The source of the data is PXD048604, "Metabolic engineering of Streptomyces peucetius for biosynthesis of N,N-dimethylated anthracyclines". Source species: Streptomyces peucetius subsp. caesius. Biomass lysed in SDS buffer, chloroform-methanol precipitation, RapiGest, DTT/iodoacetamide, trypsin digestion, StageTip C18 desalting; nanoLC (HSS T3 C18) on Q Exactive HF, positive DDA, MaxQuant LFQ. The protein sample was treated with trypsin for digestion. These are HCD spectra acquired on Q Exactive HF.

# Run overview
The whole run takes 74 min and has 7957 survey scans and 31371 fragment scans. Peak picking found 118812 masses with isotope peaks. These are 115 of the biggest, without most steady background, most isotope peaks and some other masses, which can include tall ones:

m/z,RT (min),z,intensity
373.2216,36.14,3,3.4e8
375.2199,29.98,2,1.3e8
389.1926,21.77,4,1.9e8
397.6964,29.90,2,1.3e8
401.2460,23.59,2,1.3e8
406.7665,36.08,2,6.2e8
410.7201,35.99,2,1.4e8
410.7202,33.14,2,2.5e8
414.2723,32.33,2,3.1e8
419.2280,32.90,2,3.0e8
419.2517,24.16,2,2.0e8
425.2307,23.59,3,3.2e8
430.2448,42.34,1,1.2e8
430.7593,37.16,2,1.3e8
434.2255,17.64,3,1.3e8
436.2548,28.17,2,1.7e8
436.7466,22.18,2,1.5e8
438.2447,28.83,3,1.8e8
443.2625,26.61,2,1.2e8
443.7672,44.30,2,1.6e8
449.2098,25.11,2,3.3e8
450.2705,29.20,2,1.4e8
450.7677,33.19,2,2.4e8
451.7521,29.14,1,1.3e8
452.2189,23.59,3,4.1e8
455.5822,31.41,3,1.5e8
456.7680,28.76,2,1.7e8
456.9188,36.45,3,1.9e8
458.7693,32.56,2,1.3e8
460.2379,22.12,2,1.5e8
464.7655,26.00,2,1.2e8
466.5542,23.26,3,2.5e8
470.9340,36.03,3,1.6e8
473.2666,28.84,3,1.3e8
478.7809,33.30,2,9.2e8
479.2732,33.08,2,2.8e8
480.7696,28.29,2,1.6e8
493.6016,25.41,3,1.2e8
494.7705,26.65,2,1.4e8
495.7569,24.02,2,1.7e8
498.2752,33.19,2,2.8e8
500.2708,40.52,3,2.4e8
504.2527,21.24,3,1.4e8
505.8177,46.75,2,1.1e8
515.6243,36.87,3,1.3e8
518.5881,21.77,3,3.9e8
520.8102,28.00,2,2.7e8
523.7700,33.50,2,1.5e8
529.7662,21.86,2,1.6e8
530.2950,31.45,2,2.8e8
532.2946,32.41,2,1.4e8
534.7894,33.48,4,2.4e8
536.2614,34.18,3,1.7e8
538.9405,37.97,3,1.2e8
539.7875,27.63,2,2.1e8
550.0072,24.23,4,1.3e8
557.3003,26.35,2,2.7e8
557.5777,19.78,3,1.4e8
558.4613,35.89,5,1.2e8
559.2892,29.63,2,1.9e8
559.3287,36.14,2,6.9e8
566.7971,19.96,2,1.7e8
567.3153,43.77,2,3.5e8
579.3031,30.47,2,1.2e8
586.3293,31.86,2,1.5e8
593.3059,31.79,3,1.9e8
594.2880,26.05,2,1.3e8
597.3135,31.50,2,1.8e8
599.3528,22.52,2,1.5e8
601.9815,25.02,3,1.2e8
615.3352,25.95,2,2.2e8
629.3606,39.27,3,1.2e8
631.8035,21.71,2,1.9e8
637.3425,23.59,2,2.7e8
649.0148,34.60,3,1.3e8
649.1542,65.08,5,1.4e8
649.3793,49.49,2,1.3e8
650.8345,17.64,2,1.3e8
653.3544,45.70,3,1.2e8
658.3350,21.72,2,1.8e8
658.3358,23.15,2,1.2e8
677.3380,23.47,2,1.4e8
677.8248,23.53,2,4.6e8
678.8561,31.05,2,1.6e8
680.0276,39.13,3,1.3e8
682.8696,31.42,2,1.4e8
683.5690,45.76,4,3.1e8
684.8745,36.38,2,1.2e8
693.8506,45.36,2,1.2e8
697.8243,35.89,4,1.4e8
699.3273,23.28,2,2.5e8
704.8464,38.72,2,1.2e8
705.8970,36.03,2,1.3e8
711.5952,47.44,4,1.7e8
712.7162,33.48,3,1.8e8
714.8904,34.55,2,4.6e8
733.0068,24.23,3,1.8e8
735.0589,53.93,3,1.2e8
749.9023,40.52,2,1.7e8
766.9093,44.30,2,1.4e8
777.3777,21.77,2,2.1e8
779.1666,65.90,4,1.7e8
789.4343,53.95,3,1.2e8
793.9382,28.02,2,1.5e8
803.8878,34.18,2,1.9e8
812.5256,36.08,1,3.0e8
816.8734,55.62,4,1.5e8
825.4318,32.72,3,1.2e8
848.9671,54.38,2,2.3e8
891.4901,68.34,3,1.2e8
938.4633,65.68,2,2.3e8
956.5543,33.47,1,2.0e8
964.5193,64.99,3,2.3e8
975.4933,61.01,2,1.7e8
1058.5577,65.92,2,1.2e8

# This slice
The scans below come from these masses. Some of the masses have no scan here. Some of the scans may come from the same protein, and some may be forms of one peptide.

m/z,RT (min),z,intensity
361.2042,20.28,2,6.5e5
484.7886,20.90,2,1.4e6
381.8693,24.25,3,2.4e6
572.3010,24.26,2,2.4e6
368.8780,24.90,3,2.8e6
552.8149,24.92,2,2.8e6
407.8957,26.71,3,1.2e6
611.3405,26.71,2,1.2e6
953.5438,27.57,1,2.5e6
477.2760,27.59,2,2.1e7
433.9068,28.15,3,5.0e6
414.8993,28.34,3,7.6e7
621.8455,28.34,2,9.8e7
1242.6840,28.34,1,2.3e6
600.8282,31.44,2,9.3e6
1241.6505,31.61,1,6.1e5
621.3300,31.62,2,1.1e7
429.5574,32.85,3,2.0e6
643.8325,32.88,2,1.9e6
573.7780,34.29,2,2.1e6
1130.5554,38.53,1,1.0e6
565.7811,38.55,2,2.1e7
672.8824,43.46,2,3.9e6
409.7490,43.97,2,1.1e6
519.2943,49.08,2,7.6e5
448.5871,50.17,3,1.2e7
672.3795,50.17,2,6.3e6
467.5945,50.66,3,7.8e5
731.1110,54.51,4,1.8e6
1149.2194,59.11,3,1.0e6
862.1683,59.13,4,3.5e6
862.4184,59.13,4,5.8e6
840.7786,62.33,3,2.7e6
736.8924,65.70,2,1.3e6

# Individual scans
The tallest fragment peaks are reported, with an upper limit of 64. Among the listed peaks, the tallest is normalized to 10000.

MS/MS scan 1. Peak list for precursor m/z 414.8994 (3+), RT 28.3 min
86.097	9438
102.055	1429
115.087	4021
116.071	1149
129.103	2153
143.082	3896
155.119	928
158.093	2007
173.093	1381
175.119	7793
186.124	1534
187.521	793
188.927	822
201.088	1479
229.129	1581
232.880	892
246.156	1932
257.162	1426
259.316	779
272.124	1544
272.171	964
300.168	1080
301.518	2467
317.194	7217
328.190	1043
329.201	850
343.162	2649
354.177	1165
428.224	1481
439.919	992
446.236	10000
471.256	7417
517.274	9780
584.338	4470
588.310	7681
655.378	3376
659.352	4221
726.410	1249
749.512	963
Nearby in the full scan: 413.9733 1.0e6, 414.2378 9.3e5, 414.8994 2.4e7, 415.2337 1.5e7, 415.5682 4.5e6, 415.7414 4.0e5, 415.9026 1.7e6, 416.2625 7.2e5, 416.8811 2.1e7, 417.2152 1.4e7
Ions assigned: [(446.236, "y4"), (517.274, "y5"), (86.097, "immonium L/I"), (175.119, "y1"), (588.310, "y6"), (471.256, "b4"), (317.194, "y3"), (584.338, "b5"), (659.352, "y7"), (115.087, "int. AA-CO"), (143.082, "int. AA"), (655.378, "b6"), (343.162, "int. QDV"), (158.093, "y1-NH3"), (246.156, "y2"), (229.129, "y2-NH3"), (272.124, "int. AAE"), (428.224, "y4-H2O"), (201.088, "int. AE"), (102.055, "immonium E"), (257.162, "b2"), (173.093, "int. AE-CO"), (726.410, "b7"), (354.177, "b3-H2O"), (300.168, "y3-NH3"), (328.190, "b6²⁺")]
Putative peptide: KQDVIAAAEAAR 99%

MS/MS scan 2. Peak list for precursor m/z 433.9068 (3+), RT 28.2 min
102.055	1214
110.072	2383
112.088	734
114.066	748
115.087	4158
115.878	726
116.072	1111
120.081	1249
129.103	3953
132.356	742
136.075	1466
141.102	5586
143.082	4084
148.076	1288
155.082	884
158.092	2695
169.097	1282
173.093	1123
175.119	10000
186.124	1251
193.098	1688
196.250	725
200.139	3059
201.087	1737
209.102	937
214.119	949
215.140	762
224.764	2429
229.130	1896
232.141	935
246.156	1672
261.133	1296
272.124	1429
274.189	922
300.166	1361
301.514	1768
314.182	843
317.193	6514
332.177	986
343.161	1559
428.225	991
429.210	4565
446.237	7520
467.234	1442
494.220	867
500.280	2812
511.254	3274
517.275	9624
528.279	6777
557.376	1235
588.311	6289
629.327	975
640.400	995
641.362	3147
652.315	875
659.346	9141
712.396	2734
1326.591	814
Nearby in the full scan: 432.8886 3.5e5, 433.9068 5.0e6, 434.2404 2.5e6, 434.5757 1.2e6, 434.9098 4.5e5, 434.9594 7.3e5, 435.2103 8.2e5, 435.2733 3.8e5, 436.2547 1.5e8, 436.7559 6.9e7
Against scan 1, this peptide measures about 57.02 Da heavier. Shared peaks include that scan's y1, y2, y3, y4, y5, y6 and y7. Shifted by that mass: that scan's b2 to 314.182, b4 to 528.279, b5 to 641.362, b6 to 712.396.
Ions assigned: [(175.119, "y1"), (517.275, "y5"), (659.346, "y7"), (446.237, "y4"), (528.279, "b4"), (317.193, "y3"), (588.311, "y6"), (429.210, "b3"), (115.087, "int. AA-CO"), (143.082, "int. AA"), (511.254, "b4-NH3"), (641.362, "b5"), (500.280, "a4"), (712.396, "b6"), (158.092, "y1-NH3"), (229.130, "y2-NH3"), (201.087, "int. AE"), (246.156, "y2"), (343.161, "int. QDV"), (272.124, "int. AAE"), (300.166, "y3-NH3"), (186.124, "b1"), (102.055, "immonium E"), (173.093, "int. AE-CO"), (428.225, "y4-H2O"), (214.119, "int. AAA"), (314.182, "b2"), (112.088, "immonium R-NH3")]
Putative peptide: (+57.02)-KQDVIAAAEAAR 80%; or K(+57.02)QDVIAAAEAAR 10%
Positional isomers that this scan does not fully resolve.

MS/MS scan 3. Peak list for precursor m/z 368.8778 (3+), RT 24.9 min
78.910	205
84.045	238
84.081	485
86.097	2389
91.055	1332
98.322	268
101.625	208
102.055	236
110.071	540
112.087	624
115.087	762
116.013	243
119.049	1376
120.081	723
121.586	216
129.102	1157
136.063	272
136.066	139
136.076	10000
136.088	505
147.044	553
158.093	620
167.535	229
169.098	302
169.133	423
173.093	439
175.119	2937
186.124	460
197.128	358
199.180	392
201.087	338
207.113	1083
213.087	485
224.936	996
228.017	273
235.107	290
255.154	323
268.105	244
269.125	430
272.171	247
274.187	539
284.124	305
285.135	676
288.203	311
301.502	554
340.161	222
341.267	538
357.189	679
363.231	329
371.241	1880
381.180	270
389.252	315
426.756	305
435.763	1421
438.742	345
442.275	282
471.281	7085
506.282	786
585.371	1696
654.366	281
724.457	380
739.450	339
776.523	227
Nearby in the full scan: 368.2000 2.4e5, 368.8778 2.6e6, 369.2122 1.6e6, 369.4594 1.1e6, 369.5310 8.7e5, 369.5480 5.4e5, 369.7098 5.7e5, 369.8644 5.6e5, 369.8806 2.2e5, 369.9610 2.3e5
Ions assigned: [(136.076, "immonium Y"), (471.281, "y8²⁺"), (175.119, "y1"), (86.097, "immonium L/I"), (371.241, "y6²⁺"), (585.371, "y5"), (435.763, "y7²⁺"), (207.113, "a2"), (357.189, "int. AER"), (112.087, "immonium R-NH3"), (158.093, "y1-NH3"), (186.124, "y3-H2O²⁺"), (173.093, "int. AE-CO"), (169.133, "int. PV-CO"), (197.128, "int. PV"), (201.087, "int. AE"), (389.252, "y3"), (288.203, "y2"), (426.756, "y7-H2O²⁺"), (235.107, "b2"), (84.045, "immonium E-H2O"), (102.055, "immonium E")]
Putative peptide: YAERPVTLR 99%

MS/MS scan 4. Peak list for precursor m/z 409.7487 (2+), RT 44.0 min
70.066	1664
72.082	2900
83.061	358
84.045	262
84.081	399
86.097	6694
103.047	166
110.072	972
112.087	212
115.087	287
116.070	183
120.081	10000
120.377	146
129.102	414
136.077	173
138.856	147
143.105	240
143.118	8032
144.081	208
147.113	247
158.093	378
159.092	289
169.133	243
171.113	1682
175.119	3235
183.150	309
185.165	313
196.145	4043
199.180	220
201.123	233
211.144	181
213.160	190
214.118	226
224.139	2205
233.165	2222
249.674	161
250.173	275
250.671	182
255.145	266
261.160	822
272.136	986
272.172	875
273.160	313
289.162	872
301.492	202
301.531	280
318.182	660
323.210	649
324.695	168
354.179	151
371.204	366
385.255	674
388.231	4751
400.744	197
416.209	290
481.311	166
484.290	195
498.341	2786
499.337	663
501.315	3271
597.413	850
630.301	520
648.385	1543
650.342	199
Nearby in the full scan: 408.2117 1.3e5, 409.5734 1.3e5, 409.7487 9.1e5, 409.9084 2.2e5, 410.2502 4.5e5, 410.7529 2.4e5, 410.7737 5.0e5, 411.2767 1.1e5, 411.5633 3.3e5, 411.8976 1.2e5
Ions assigned: [(120.081, "immonium F"), (143.118, "a2"), (86.097, "immonium L/I"), (388.231, "y3"), (501.315, "y4"), (175.119, "y1"), (72.082, "immonium V"), (233.165, "int. LF-CO"), (171.113, "b2"), (648.385, "y5"), (272.136, "y2-NH3"), (289.162, "y2"), (261.160, "int. LF"), (318.182, "b3"), (158.093, "y1-NH3"), (371.204, "y3-NH3"), (185.165, "int. LV-CO"), (214.118, "int. VN"), (112.087, "immonium R-NH3"), (400.744, "precursor-H2O²⁺"), (484.290, "y4-NH3"), (213.160, "int. LV"), (324.695, "y5²⁺")]
Putative peptide: GLFLVNR 99%

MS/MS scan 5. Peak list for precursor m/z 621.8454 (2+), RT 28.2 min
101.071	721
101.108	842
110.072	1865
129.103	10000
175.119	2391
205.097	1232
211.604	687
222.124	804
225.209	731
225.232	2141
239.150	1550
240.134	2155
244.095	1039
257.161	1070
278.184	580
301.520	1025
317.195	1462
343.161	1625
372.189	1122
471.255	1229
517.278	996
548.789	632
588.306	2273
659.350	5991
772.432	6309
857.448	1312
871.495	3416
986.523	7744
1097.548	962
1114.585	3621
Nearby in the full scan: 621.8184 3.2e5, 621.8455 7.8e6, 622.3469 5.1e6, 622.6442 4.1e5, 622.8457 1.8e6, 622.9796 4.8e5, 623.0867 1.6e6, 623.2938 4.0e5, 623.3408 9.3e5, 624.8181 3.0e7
The same neutral mass as scan 1, in a different charge state and at about the same time. Recurring here: scan 1's b2, b4, y1, y3, y5, y6 and y7.
Ions assigned: [(986.523, "y10"), (772.432, "y8"), (659.350, "y7"), (1114.585, "y11"), (871.495, "y9"), (175.119, "y1"), (588.306, "y6"), (240.134, "b2-NH3"), (343.161, "int. QDV"), (239.150, "b2-H2O"), (317.195, "y3"), (471.255, "b4"), (372.189, "b3"), (257.161, "b2"), (244.095, "int. QD"), (517.278, "y5"), (1097.548, "y11-NH3"), (101.108, "a1"), (101.071, "immonium Q"), (548.789, "y11-H2O²⁺")]
Putative peptide: KQDVIAAAEAAR 99%

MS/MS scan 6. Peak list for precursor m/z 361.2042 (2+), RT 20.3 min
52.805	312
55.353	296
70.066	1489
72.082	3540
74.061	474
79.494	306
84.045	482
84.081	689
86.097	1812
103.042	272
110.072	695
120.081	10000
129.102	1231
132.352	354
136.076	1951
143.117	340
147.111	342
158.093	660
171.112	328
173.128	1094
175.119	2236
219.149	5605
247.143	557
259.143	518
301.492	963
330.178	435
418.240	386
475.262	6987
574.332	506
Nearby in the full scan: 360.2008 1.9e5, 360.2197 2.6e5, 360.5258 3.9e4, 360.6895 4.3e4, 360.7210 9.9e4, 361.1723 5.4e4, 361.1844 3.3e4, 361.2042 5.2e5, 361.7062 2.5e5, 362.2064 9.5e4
Ions assigned: [(120.081, "immonium F"), (475.262, "y5"), (219.149, "a2"), (72.082, "immonium V"), (175.119, "y1"), (158.093, "y1-NH3"), (247.143, "b2"), (259.143, "y2-NH3"), (574.332, "y6"), (74.061, "immonium T"), (330.178, "y3-NH3"), (418.240, "y4")]
Putative peptide: FVGAATR 98%

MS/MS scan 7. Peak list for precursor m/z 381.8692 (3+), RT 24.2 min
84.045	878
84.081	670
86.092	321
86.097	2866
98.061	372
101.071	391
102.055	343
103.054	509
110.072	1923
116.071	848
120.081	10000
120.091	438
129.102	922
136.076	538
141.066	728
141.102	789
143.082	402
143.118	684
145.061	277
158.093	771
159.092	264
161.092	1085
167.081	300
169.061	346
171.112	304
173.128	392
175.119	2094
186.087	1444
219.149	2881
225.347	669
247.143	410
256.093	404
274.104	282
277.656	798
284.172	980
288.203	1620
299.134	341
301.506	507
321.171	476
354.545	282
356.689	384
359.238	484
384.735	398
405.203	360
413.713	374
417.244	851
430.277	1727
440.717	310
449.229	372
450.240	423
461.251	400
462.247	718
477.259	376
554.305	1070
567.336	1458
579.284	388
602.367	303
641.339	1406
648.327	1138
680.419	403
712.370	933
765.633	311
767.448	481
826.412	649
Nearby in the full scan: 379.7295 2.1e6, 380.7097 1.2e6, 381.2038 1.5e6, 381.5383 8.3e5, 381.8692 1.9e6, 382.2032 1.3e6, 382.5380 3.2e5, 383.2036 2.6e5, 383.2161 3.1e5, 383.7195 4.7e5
Ions assigned: [(120.081, "immonium F"), (219.149, "a2"), (86.097, "immonium L/I"), (175.119, "y1"), (110.072, "immonium H"), (288.203, "y2"), (186.087, "int. AN"), (641.339, "y5"), (554.305, "y4"), (712.370, "y6"), (84.045, "immonium E-H2O"), (417.244, "y3"), (277.656, "y4²⁺"), (158.093, "y1-NH3"), (143.118, "int. VA-CO"), (826.412, "y7"), (321.171, "y5²⁺"), (247.143, "b2"), (356.689, "y6²⁺"), (413.713, "y7²⁺"), (449.229, "y8²⁺"), (405.203, "y7-NH3²⁺"), (102.055, "immonium E"), (440.717, "y8-NH3²⁺"), (171.112, "int. VA")]
Putative peptide: FVANASHELR 99%

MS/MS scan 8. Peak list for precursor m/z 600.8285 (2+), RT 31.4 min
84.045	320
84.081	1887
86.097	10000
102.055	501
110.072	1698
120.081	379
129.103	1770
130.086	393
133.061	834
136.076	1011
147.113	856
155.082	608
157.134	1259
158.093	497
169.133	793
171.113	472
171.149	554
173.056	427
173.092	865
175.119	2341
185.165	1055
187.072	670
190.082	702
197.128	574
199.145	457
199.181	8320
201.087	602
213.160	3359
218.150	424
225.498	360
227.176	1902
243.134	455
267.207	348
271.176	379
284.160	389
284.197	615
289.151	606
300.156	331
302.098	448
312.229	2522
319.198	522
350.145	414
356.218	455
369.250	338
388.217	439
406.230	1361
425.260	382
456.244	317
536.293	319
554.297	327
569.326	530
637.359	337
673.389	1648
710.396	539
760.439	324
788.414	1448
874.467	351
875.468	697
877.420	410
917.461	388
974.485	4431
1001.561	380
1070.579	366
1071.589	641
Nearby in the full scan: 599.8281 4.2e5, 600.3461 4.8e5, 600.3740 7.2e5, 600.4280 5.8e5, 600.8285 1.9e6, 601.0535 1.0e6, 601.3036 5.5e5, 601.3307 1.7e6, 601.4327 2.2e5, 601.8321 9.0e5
Ions assigned: [(86.097, "immonium L/I"), (199.181, "a2"), (974.485, "y10"), (227.176, "b2"), (84.081, "immonium K-NH3"), (129.103, "y1-H2O"), (673.389, "y7"), (788.414, "y8"), (406.230, "y4"), (173.092, "int. TA"), (147.113, "y1"), (169.133, "int. PV-CO"), (187.072, "int. GE"), (284.197, "b3"), (155.082, "int. TA-H2O"), (197.128, "int. PV"), (319.198, "y3"), (102.055, "immonium E"), (171.113, "int. LG"), (302.098, "int. GED"), (388.217, "y4-H2O"), (218.150, "y2"), (130.086, "y1-NH3"), (284.160, "int. PVS"), (917.461, "y9"), (300.156, "int. LGE"), (84.045, "immonium E-H2O"), (456.244, "int. PVSTA")]
Putative peptide: LLGEDAPVSTAK 99%

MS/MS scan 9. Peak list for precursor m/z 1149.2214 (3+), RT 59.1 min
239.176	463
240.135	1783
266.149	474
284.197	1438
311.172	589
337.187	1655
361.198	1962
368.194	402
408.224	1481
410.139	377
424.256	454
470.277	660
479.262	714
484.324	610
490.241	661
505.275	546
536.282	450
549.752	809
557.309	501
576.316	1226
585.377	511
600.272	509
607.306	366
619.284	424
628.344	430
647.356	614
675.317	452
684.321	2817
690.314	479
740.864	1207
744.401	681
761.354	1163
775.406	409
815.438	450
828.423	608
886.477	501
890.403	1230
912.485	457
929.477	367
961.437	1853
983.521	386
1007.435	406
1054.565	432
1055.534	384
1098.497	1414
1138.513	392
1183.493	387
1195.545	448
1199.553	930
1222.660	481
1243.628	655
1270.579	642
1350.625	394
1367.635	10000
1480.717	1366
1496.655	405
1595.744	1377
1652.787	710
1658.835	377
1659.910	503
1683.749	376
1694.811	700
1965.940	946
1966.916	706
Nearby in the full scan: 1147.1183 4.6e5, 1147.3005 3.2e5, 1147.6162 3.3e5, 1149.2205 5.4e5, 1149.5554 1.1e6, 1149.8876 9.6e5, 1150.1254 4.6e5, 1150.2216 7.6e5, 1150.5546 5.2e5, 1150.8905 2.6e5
Ions assigned: [(1367.635, "y12"), (684.321, "y12²⁺"), (361.198, "y2"), (961.437, "y8"), (284.197, "b3"), (1098.497, "y9"), (1595.744, "y14"), (1480.717, "y13"), (890.403, "y7"), (740.864, "y13²⁺"), (761.354, "y6"), (1965.940, "b18"), (1199.553, "y10"), (549.752, "y9²⁺"), (1694.811, "y15"), (490.241, "y3"), (470.277, "b4"), (1243.628, "b12"), (1270.579, "y11"), (828.423, "b8"), (600.272, "y10²⁺"), (557.309, "b5"), (690.314, "y5"), (675.317, "y12-H2O²⁺"), (628.344, "b6"), (619.284, "y4"), (410.139, "int. MYD"), (929.477, "b9")]
Putative peptide: ALVWSAEATKGEMYDVVDIPATHAEAAEEWR 99%

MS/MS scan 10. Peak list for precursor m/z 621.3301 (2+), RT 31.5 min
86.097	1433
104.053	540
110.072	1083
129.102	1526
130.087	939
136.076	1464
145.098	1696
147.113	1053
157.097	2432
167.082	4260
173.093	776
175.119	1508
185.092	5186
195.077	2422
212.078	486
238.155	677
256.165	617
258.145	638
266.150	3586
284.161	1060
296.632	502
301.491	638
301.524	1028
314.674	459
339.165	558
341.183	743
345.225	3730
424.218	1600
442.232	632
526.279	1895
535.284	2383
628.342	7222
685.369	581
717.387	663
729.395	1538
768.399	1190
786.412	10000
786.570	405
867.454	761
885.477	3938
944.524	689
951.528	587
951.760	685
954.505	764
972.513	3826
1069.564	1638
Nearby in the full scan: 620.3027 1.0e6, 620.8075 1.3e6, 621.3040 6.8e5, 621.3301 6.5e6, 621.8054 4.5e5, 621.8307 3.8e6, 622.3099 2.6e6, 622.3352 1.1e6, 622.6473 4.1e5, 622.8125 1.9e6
Ions assigned: [(786.412, "y8"), (628.342, "y6"), (185.092, "int. PS"), (167.082, "int. PS-H2O"), (885.477, "y9"), (972.513, "y10"), (345.225, "y3"), (266.150, "int. PSV-H2O"), (157.097, "int. VG"), (535.284, "y11²⁺"), (526.279, "y11-H2O²⁺"), (145.098, "a2"), (1069.564, "y11"), (729.395, "y7"), (129.102, "int. VG-CO"), (175.119, "y1"), (86.097, "immonium L/I"), (768.399, "y8-H2O"), (284.161, "int. PSV"), (173.093, "b2"), (954.505, "y10-H2O"), (341.183, "int. PSVG"), (258.145, "int. VGT"), (442.232, "int. PSVGT"), (339.165, "b4-H2O"), (314.674, "y6²⁺")]
Putative peptide: TAPSVGTPADLGR 99%

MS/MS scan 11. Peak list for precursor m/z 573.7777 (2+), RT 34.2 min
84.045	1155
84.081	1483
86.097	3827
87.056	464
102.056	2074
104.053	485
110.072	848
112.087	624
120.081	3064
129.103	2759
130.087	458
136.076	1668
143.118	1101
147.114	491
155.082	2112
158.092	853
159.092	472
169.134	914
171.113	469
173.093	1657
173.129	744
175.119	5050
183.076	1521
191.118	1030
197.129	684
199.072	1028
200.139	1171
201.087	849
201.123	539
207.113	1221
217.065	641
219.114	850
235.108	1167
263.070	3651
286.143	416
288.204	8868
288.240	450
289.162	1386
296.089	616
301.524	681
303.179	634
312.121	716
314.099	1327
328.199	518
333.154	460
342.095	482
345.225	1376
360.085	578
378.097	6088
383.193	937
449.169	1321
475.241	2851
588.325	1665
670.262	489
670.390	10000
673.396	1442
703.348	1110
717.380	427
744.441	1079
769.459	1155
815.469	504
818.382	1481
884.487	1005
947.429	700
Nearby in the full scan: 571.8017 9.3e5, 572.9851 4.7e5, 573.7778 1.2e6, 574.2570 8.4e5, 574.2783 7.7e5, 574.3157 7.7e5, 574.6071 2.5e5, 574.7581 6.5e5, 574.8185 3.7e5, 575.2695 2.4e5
Ions assigned: [(670.390, "y6"), (288.204, "y2"), (378.097, "b3"), (175.119, "y1"), (86.097, "immonium L/I"), (263.070, "b2"), (314.099, "b3-CH4SO"), (769.459, "y7"), (143.118, "int. VA-CO"), (199.072, "b2-CH4SO"), (884.487, "y8"), (383.193, "int. PVAD"), (169.134, "int. VP-CO"), (158.092, "y1-NH3"), (197.129, "int. VP"), (112.087, "immonium R-NH3"), (360.085, "b3-H2O"), (104.053, "immonium M"), (171.113, "int. VA"), (286.143, "int. VAD")]
Putative peptide: M(+15.99)DDVPVADIR 99%
Further peaks fit a co-eluting peptide: EAEDDLWNR [z=2] - b2 201.087, y2 289.162, y3 475.241, y4 588.325, y6 818.382, y7 947.429

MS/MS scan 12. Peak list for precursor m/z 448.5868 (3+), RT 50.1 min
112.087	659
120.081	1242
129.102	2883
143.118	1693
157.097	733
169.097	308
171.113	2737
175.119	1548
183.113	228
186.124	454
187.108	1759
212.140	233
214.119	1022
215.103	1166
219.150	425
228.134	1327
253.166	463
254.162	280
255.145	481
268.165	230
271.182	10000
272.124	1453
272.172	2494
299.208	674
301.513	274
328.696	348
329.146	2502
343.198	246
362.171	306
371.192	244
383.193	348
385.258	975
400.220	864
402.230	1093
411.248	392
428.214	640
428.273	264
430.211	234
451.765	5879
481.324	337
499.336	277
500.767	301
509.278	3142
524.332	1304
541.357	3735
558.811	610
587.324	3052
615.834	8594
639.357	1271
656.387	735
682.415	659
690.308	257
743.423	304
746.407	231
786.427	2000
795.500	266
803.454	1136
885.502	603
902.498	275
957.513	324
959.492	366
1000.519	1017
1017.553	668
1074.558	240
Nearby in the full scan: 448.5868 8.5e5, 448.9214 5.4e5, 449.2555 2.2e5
Ions assigned: [(271.182, "y4²⁺"), (615.834, "y11²⁺"), (451.765, "y7²⁺"), (541.357, "y4"), (509.278, "y8²⁺"), (587.324, "y10²⁺"), (129.102, "int. GV-CO"), (171.113, "b2"), (329.146, "int. GGVD"), (272.172, "y2"), (786.427, "y6-NH3"), (187.108, "int. VD-CO"), (143.118, "a2"), (175.119, "y1"), (272.124, "int. GVD"), (228.134, "b3"), (524.332, "y4-NH3"), (639.357, "y5-NH3"), (120.081, "immonium F"), (215.103, "int. VD"), (803.454, "y6"), (402.230, "y6²⁺"), (214.119, "int. GGV"), (1000.519, "y8-NH3"), (656.387, "y5"), (157.097, "int. GV"), (1017.553, "y8"), (112.087, "immonium R-NH3"), (558.811, "y9²⁺"), (885.502, "y7-NH3"), (255.145, "y2-NH3"), (411.248, "y3-NH3"), (328.696, "y5²⁺"), (362.171, "int. DVF"), (500.767, "y8-NH3²⁺"), (254.162, "y2-H2O"), (428.273, "y3"), (371.192, "int. GVDV")]
Putative peptide: LGGVDVFDLRPR 99%

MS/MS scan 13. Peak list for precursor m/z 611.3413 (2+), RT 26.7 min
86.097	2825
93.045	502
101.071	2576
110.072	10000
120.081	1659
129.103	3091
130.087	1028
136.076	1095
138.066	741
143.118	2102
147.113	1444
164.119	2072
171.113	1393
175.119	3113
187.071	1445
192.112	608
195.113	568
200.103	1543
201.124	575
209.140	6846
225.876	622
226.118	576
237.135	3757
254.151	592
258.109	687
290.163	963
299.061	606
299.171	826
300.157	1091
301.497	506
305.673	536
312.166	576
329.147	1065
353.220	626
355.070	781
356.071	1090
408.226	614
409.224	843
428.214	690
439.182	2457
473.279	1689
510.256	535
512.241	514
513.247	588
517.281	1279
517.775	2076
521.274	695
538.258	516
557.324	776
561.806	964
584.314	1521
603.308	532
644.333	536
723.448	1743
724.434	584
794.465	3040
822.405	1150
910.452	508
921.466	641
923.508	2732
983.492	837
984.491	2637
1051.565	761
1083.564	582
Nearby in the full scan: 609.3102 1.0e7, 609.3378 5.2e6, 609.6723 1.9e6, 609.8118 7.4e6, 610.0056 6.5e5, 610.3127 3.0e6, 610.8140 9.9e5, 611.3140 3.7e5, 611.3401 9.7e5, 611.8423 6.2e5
Ions assigned: [(110.072, "immonium H"), (175.119, "y1"), (794.465, "y7"), (86.097, "immonium L/I"), (923.508, "y8"), (101.071, "immonium Q"), (143.118, "a2"), (517.775, "y9-NH3²⁺"), (473.279, "y4"), (171.113, "b2"), (517.281, "y9-H2O²⁺"), (329.147, "int. AQE"), (561.806, "y10²⁺"), (299.171, "b3"), (1051.565, "y9"), (428.214, "b4"), (305.673, "y5²⁺")]
Putative peptide: VAQEALHNALR 99%

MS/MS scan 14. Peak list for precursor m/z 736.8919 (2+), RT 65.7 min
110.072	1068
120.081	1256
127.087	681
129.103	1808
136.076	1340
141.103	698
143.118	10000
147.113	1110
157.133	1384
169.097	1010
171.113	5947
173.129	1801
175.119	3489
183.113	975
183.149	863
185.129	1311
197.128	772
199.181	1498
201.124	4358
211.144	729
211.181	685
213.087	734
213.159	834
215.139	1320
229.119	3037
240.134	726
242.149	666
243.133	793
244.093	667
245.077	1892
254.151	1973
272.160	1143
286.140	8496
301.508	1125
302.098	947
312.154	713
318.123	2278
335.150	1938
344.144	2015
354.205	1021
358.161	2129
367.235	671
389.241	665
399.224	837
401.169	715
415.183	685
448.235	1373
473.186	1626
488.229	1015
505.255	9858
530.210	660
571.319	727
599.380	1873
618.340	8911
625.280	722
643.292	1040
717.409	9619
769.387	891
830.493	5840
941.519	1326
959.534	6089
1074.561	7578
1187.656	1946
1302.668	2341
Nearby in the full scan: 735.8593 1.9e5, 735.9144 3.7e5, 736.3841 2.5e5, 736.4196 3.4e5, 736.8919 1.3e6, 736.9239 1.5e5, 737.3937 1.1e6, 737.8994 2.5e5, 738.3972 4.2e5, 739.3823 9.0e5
Ions assigned: [(143.118, "a2"), (505.255, "y4"), (717.409, "y6"), (618.340, "y5"), (286.140, "b3"), (1074.561, "y9"), (959.534, "y8"), (171.113, "b2"), (830.493, "y7"), (201.124, "int. ID-CO"), (175.119, "y1"), (229.119, "int. ID"), (1302.668, "y11"), (318.123, "y2-NH3"), (358.161, "int. LDE"), (344.144, "int. DLD"), (1187.656, "y10"), (335.150, "y2"), (245.077, "int. DE"), (473.186, "int. DLDE"), (448.235, "y3"), (941.519, "y8-H2O"), (215.139, "int. EI-CO"), (643.292, "b6"), (488.229, "y4-NH3"), (399.224, "b4"), (213.159, "int. IV"), (243.133, "int. EI"), (625.280, "b6-H2O")]
Putative peptide: GIDLDEIVLGLC(+57.02)R 99%

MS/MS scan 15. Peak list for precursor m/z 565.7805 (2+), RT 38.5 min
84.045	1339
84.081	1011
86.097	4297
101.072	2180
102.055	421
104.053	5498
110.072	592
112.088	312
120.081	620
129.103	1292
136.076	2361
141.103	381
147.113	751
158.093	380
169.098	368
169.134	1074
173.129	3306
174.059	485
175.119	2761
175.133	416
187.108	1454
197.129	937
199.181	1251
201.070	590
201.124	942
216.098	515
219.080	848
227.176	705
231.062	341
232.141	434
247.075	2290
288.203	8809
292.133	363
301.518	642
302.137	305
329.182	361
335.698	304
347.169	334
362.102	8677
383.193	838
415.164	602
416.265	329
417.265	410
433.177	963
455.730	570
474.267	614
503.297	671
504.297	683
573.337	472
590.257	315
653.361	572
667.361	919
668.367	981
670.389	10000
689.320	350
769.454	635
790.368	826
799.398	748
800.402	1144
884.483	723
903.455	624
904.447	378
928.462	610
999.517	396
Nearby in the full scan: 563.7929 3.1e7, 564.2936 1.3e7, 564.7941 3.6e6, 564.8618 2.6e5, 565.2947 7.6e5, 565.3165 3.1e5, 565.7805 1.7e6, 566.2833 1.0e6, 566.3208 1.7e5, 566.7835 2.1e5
Relative to scan 11, this peptide measures about 15.99 Da lighter. Recurring here: that scan's y1, y2, y6, y7 and y8. Moved by the same mass: scan 11's b2 to 247.075, b3 to 362.102.
Ions assigned: [(670.389, "y6"), (288.203, "y2"), (362.102, "b3"), (104.053, "immonium M"), (86.097, "immonium L/I"), (175.119, "y1"), (247.075, "b2"), (169.134, "int. VP-CO"), (197.129, "int. VP"), (219.080, "a2"), (383.193, "int. PVAD"), (884.483, "y8"), (769.454, "y7"), (474.267, "y4"), (653.361, "y6-NH3"), (573.337, "y5"), (999.517, "y9"), (158.093, "y1-NH3"), (231.062, "int. DD"), (112.088, "immonium R-NH3"), (335.698, "y6²⁺")]
Putative peptide: MDDVPVADIR 99%

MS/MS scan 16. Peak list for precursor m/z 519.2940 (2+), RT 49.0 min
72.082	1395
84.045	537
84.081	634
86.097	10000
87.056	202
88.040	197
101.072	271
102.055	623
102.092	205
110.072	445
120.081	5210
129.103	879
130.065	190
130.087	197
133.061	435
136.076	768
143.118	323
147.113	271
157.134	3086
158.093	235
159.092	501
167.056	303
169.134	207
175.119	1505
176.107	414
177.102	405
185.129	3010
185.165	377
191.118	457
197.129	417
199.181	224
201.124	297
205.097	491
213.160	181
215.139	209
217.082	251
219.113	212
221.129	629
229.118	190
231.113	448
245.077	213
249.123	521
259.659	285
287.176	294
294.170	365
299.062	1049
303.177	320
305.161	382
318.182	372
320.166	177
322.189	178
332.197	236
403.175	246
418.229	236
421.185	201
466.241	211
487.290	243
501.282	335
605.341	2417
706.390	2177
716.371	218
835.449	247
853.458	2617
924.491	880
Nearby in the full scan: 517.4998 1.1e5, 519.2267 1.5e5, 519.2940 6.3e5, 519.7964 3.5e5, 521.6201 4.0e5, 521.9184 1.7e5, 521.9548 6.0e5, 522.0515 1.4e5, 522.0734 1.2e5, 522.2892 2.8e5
Ions assigned: [(86.097, "immonium L/I"), (120.081, "immonium F"), (157.134, "a2"), (185.129, "b2"), (853.458, "y7"), (605.341, "y5"), (706.390, "y6"), (175.119, "y1"), (72.082, "immonium V"), (924.491, "y8"), (221.129, "int. FT-CO"), (249.123, "int. FT"), (191.118, "int. AF-CO"), (231.113, "int. FT-H2O"), (197.129, "int. PV"), (305.161, "y2-NH3"), (294.170, "y5-H2O²⁺"), (501.282, "y4-NH3"), (303.177, "y5²⁺"), (259.659, "y4²⁺"), (835.449, "y7-H2O"), (332.197, "b3"), (418.229, "y7-H2O²⁺"), (158.093, "y1-NH3"), (219.113, "int. AF"), (169.134, "int. PV-CO"), (322.189, "y2")]
Putative peptide: IAFTSPVFR 99%

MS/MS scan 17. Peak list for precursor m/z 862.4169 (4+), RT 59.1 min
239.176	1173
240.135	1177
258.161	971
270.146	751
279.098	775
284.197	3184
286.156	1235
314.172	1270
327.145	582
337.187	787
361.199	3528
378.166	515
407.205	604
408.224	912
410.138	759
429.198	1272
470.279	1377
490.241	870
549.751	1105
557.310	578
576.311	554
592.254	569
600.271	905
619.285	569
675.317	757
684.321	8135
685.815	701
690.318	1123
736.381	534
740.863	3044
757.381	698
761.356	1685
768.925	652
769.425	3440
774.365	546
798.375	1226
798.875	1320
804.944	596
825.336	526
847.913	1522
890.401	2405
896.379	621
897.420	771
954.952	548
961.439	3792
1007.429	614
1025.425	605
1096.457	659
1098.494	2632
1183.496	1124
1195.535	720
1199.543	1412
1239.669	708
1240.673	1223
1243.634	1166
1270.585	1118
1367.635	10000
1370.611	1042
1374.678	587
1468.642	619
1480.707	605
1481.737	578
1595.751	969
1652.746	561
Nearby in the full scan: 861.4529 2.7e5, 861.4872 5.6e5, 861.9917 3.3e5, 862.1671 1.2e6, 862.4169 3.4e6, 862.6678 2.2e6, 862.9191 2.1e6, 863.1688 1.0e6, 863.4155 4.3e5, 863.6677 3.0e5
Ions assigned: [(1367.635, "y12"), (684.321, "y12²⁺"), (961.439, "y8"), (361.199, "y2"), (284.197, "b3"), (740.863, "y13²⁺"), (1098.494, "y9"), (890.401, "y7"), (761.356, "y6"), (847.913, "y15²⁺"), (1199.543, "y10"), (470.279, "b4"), (798.875, "y14²⁺ isotope"), (429.198, "int. DVVD"), (314.172, "int. DVV"), (286.156, "int. VW"), (798.375, "y14²⁺"), (1243.634, "b12"), (690.318, "y5"), (1270.585, "y11"), (549.751, "y9²⁺"), (258.161, "int. VW-CO"), (1595.751, "y14"), (600.271, "y10²⁺"), (490.241, "y3"), (279.098, "int. YD"), (410.138, "int. MYD"), (675.317, "y12-H2O²⁺"), (270.146, "int. PAT"), (757.381, "b7"), (1480.707, "y13"), (407.205, "int. PATH"), (1374.678, "b13"), (557.310, "b5"), (619.285, "y4"), (1652.746, "b15"), (954.952, "y17²⁺"), (378.166, "int. YDV")]
Putative peptide: ALVWSAEATKGEMYDVVDIPATHAEAAEEWR via the M+1 peak 99%

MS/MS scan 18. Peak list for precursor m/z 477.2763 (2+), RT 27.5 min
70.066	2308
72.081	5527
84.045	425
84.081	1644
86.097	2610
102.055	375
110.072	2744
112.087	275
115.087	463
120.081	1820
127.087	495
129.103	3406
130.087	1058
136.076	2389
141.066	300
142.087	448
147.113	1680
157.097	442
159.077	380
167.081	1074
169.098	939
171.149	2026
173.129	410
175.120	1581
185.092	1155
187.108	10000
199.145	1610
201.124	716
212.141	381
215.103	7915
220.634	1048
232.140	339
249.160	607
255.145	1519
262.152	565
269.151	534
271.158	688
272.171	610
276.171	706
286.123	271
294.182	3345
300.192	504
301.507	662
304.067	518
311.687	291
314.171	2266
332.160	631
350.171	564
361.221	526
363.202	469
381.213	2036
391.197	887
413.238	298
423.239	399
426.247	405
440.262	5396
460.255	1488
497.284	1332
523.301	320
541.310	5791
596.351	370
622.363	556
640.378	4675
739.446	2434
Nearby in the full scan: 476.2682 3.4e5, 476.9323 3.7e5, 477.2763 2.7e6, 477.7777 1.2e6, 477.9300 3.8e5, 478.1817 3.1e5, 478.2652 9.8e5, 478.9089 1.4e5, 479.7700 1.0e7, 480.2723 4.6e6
Ions assigned: [(187.108, "a2"), (215.103, "b2"), (541.310, "y5"), (72.081, "immonium V"), (440.262, "y4"), (640.378, "y6"), (739.446, "y7"), (70.066, "immonium P"), (314.171, "b3"), (171.149, "int. VV-CO"), (199.145, "int. VV"), (175.120, "y1"), (255.145, "y2-NH3"), (220.634, "y4²⁺"), (169.098, "int. PA"), (201.124, "int. VT"), (271.158, "y5²⁺"), (272.171, "y2"), (262.152, "y5-H2O²⁺"), (622.363, "y6-H2O"), (361.221, "y7-H2O²⁺"), (300.192, "int. VVT"), (173.129, "int. VT-CO"), (423.239, "y4-NH3"), (523.301, "y5-H2O"), (413.238, "b4"), (311.687, "y6-H2O²⁺"), (112.087, "immonium R-NH3")]
Putative peptide: DVVVTPAPR 99%

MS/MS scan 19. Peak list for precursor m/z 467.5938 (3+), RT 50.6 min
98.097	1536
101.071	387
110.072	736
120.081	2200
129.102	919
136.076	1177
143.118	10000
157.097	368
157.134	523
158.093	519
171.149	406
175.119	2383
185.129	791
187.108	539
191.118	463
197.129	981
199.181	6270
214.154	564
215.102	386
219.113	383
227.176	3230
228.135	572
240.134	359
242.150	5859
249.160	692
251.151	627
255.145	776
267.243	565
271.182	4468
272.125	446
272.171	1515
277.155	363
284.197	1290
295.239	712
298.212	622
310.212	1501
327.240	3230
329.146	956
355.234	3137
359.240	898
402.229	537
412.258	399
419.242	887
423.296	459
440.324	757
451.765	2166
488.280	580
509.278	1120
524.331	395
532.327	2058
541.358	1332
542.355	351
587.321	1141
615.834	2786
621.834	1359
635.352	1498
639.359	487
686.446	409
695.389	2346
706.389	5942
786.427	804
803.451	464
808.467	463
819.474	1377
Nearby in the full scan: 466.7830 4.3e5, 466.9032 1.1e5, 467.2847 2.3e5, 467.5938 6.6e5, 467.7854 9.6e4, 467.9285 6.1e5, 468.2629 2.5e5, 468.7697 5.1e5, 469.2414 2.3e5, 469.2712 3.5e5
Against scan 12, the neutral mass is about 57.02 Da heavier. Recurring here: that scan's y4, y4²⁺, y6, y6²⁺, y7²⁺, y8²⁺, y10²⁺ and y11²⁺. Moved by the same mass: scan 12's b2 to 228.135.
Ions assigned: [(143.118, "a1"), (271.182, "y4²⁺"), (615.834, "y11²⁺"), (175.119, "y1"), (120.081, "immonium F"), (451.765, "y7²⁺"), (272.171, "y2"), (541.358, "y4"), (587.321, "y10²⁺"), (509.278, "y8²⁺"), (329.146, "int. GGVD"), (786.427, "y6-NH3"), (255.145, "y2-NH3"), (228.135, "b2"), (402.229, "y6²⁺"), (158.093, "y1-NH3"), (639.359, "y5-NH3"), (803.451, "y6"), (272.125, "int. GVD"), (524.331, "y4-NH3")]
Putative peptide: (+57.02)-LGGVDVFDLRPR 70%

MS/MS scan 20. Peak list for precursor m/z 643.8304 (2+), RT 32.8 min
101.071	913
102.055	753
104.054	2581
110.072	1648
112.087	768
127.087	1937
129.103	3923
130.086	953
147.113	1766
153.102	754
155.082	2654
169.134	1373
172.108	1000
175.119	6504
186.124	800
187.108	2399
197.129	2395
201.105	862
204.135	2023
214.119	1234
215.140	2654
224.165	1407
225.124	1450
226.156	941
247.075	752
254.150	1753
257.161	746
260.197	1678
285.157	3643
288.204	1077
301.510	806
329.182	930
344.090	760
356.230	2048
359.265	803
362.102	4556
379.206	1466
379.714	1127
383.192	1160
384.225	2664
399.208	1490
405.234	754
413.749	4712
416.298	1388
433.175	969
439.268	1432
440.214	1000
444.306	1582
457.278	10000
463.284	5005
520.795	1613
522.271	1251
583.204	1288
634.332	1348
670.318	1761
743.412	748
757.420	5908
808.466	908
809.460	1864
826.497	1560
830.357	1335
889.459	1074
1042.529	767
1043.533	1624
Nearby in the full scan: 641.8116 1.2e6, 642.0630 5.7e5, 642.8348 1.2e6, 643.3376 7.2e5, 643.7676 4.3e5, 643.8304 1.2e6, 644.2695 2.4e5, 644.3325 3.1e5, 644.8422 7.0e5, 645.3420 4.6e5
Against scan 15, the neutral mass is about 156.10 Da heavier. The peaks in common include scan 15's b2, b3 and y1. Moved by the same mass, divided by the ion's charge: that scan's y2 to 444.306 (y3 here), y6 to 826.497 (y7 here), y6²⁺ to 413.749 (y7²⁺ here).
Ions assigned: [(175.119, "y1"), (463.284, "y8²⁺"), (413.749, "y7²⁺"), (362.102, "b3"), (104.054, "immonium M"), (809.460, "y7-NH3"), (520.795, "y9²⁺"), (444.306, "y3"), (826.497, "y7"), (383.192, "int. PVAD"), (112.087, "immonium R-NH3"), (344.090, "b3-H2O"), (405.234, "y7-NH3²⁺"), (247.075, "b2")]
Putative peptide: MDDVPVADIRR 95%

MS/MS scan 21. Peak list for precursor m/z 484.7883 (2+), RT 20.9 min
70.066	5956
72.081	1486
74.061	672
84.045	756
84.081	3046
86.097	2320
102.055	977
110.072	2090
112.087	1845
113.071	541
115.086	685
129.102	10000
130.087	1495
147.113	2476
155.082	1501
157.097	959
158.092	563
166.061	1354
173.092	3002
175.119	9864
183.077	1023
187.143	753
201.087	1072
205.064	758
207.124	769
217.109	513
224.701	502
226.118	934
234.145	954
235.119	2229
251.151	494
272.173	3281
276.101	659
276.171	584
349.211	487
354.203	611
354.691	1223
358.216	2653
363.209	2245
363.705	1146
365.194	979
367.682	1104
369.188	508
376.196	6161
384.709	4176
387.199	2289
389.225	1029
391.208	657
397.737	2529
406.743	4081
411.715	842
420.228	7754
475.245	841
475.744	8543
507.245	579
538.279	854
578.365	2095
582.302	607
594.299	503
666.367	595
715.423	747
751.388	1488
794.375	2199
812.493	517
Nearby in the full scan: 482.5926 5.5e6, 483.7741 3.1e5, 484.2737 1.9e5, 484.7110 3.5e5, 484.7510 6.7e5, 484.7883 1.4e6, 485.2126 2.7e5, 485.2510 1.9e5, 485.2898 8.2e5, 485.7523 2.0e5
Ions assigned: [(129.102, "a2"), (70.066, "immonium P"), (406.743, "y7²⁺"), (84.081, "immonium K-NH3"), (358.216, "y6²⁺"), (147.113, "y1"), (578.365, "y5"), (110.072, "immonium H"), (130.087, "y1-NH3"), (72.081, "immonium V"), (157.097, "b2"), (538.279, "int. PHGVF"), (715.423, "y6"), (391.208, "b4"), (666.367, "int. PHGVFK")]
Putative peptide: GVPHGVFKK 65%

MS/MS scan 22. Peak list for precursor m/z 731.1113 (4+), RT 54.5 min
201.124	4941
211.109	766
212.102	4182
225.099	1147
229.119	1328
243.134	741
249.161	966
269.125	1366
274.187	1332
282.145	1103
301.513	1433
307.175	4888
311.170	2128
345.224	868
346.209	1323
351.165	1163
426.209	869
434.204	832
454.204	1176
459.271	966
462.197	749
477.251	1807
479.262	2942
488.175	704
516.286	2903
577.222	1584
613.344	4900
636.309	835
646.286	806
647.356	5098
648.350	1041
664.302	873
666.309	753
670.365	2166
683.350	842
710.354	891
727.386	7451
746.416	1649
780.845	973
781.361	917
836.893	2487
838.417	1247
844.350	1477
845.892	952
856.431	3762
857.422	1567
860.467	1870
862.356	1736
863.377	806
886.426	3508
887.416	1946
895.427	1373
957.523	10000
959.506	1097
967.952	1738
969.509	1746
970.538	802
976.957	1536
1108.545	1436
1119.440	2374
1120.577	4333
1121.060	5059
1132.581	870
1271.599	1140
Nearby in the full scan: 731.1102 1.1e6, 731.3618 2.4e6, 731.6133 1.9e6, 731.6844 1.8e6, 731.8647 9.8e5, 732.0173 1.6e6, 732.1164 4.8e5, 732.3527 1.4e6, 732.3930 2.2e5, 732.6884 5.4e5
Ions assigned: [(727.386, "y8"), (201.124, "a2"), (613.344, "y6"), (307.175, "y6²⁺"), (1120.577, "y20²⁺"), (212.102, "int. GGP"), (856.431, "y9"), (886.426, "b16-H2O²⁺"), (516.286, "y5"), (836.893, "b15-H2O²⁺"), (670.365, "y7"), (969.509, "y10"), (967.952, "b17-H2O²⁺"), (976.957, "b17²⁺"), (895.427, "b16²⁺"), (269.125, "int. PGN"), (274.187, "y2"), (229.119, "b2"), (838.417, "y9-H2O"), (225.099, "int. SH"), (282.145, "b3-H2O"), (780.845, "b14-NH3²⁺"), (459.271, "y4"), (845.892, "b15²⁺"), (710.354, "y8-NH3"), (664.302, "b7-H2O"), (1132.581, "y11"), (345.224, "y3"), (211.109, "b2-H2O"), (243.134, "int. LE")]
Putative peptide: EVASASHPDEDRPWLVYLEGGPGNAVR 99%

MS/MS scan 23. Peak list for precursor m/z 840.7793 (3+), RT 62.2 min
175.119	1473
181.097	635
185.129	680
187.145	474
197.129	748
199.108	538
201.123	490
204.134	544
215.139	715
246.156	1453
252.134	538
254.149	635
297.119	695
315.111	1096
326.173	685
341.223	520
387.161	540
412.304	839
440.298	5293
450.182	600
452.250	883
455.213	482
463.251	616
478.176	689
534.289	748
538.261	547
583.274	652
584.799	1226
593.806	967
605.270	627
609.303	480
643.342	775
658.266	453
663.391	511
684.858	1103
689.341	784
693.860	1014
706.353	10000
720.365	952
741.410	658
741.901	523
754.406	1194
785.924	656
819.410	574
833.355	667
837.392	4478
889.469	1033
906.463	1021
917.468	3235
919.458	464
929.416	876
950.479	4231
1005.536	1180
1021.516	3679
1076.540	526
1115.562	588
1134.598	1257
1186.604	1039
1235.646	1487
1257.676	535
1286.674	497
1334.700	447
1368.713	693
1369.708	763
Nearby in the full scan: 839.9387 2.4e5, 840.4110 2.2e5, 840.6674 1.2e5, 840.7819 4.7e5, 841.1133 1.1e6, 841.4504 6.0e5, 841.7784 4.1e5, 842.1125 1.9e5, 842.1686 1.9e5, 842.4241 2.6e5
Ions assigned: [(706.353, "y6"), (440.298, "b4"), (837.392, "y7"), (950.479, "y8"), (1021.516, "y9"), (917.468, "b8"), (1235.646, "y11"), (175.119, "y1"), (246.156, "y2"), (1134.598, "y10"), (584.799, "b11-H2O²⁺"), (754.406, "b7"), (684.858, "b13-H2O²⁺"), (315.111, "int. PGC(+57.02)"), (1186.604, "b11"), (889.469, "a8"), (693.860, "b13²⁺"), (593.806, "b11²⁺"), (412.304, "a4"), (643.342, "b12²⁺"), (1369.708, "b13-H2O isotope"), (197.129, "int. VP"), (215.139, "int. TL"), (1368.713, "b13-H2O"), (478.176, "int. PGC(+57.02)Y"), (185.129, "int. IA"), (785.924, "b15²⁺"), (181.097, "int. PT-H2O"), (254.149, "int. VPG"), (1115.562, "b10"), (538.261, "y4"), (199.108, "int. PT"), (201.123, "int. VT"), (609.303, "y5"), (187.145, "int. TL-CO")]
Putative peptide: RIAVPGC(+57.02)YPTAVTLALMPAYEAR 99%
Further peaks fit a co-eluting peptide: QGQYQPMPVEEQVVSVWAGTTGK [z=3] - y2 204.134, y5 463.251, y6 534.289, b5 605.270, y7 720.365, y9 906.463, y10 1005.536

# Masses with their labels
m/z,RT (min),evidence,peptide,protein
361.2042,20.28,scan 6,FVGAATR,SpoIIE family protein phosphatase (A0ABY6IDY9)
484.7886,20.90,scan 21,GVPHGVFKK (uncertain),-
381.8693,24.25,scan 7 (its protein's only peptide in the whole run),FVANASHELR,histidine kinase (A0ABY6ID38) (rests on one peptide)
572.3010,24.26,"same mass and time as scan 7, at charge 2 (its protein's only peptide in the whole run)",FVANASHELR,histidine kinase (A0ABY6ID38) (rests on one peptide)
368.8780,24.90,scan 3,YAERPVTLR,SpoIIE family protein phosphatase (A0ABY6IDY9)
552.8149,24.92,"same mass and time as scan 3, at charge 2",YAERPVTLR,SpoIIE family protein phosphatase (A0ABY6IDY9)
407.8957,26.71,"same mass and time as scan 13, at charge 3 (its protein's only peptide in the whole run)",VAQEALHNALR,Oxygen sensor histidine kinase NreB (A0ABY6I3Q5) (rests on one peptide)
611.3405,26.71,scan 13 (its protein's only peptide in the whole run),VAQEALHNALR,Oxygen sensor histidine kinase NreB (A0ABY6I3Q5) (rests on one peptide)
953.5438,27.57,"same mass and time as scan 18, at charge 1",DVVVTPAPR,-
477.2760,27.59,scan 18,DVVVTPAPR,-
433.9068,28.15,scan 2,(+57.02)-KQDVIAAAEAAR (site uncertain),-
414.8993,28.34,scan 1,KQDVIAAAEAAR,-
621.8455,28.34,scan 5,KQDVIAAAEAAR,-
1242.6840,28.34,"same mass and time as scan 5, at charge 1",KQDVIAAAEAAR,-
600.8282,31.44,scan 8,LLGEDAPVSTAK,atpA
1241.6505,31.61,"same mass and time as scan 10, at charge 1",TAPSVGTPADLGR,-
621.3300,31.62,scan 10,TAPSVGTPADLGR,-
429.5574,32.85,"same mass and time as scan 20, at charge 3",MDDVPVADIRR,atpA
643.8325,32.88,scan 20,MDDVPVADIRR,atpA
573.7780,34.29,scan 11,M(+15.99)DDVPVADIR,atpA
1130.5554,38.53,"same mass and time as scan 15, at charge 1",MDDVPVADIR,atpA
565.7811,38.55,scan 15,MDDVPVADIR,atpA
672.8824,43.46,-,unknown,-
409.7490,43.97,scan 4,GLFLVNR,SpoIIE family protein phosphatase (A0ABY6IDY9)
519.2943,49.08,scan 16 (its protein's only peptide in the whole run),IAFTSPVFR,dnrC (rests on one peptide)
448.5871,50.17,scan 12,LGGVDVFDLRPR,-
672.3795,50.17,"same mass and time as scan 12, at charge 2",LGGVDVFDLRPR,-
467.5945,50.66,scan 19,(+57.02)-LGGVDVFDLRPR (uncertain),-
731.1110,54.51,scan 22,EVASASHPDEDRPWLVYLEGGPGNAVR,-
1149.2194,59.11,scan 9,ALVWSAEATKGEMYDVVDIPATHAEAAEEWR,-
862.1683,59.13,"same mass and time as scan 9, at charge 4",ALVWSAEATKGEMYDVVDIPATHAEAAEEWR,-
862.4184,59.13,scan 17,ALVWSAEATKGEMYDVVDIPATHAEAAEEWR via the M+1 peak,-
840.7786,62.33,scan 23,RIAVPGC(+57.02)YPTAVTLALMPAYEAR,-
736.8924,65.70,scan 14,GIDLDEIVLGLC(+57.02)R,SpoIIE family protein phosphatase (A0ABY6IDY9)

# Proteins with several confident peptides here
- Scans 3, 4, 6 and 14: 4 peptides of SpoIIE family protein phosphatase (OGH68_23625, A0ABY6IDY9). These scans cover residues 73-79, 84-96, 561-569 and 602-608 of its 632 residues.
- Scans 8, 11, 15 and 20: 3 peptides of ATP synthase subunit alpha (atpA, A0ABY6IC07). These scans cover residues 457-467 and 519-530 of its 530 residues.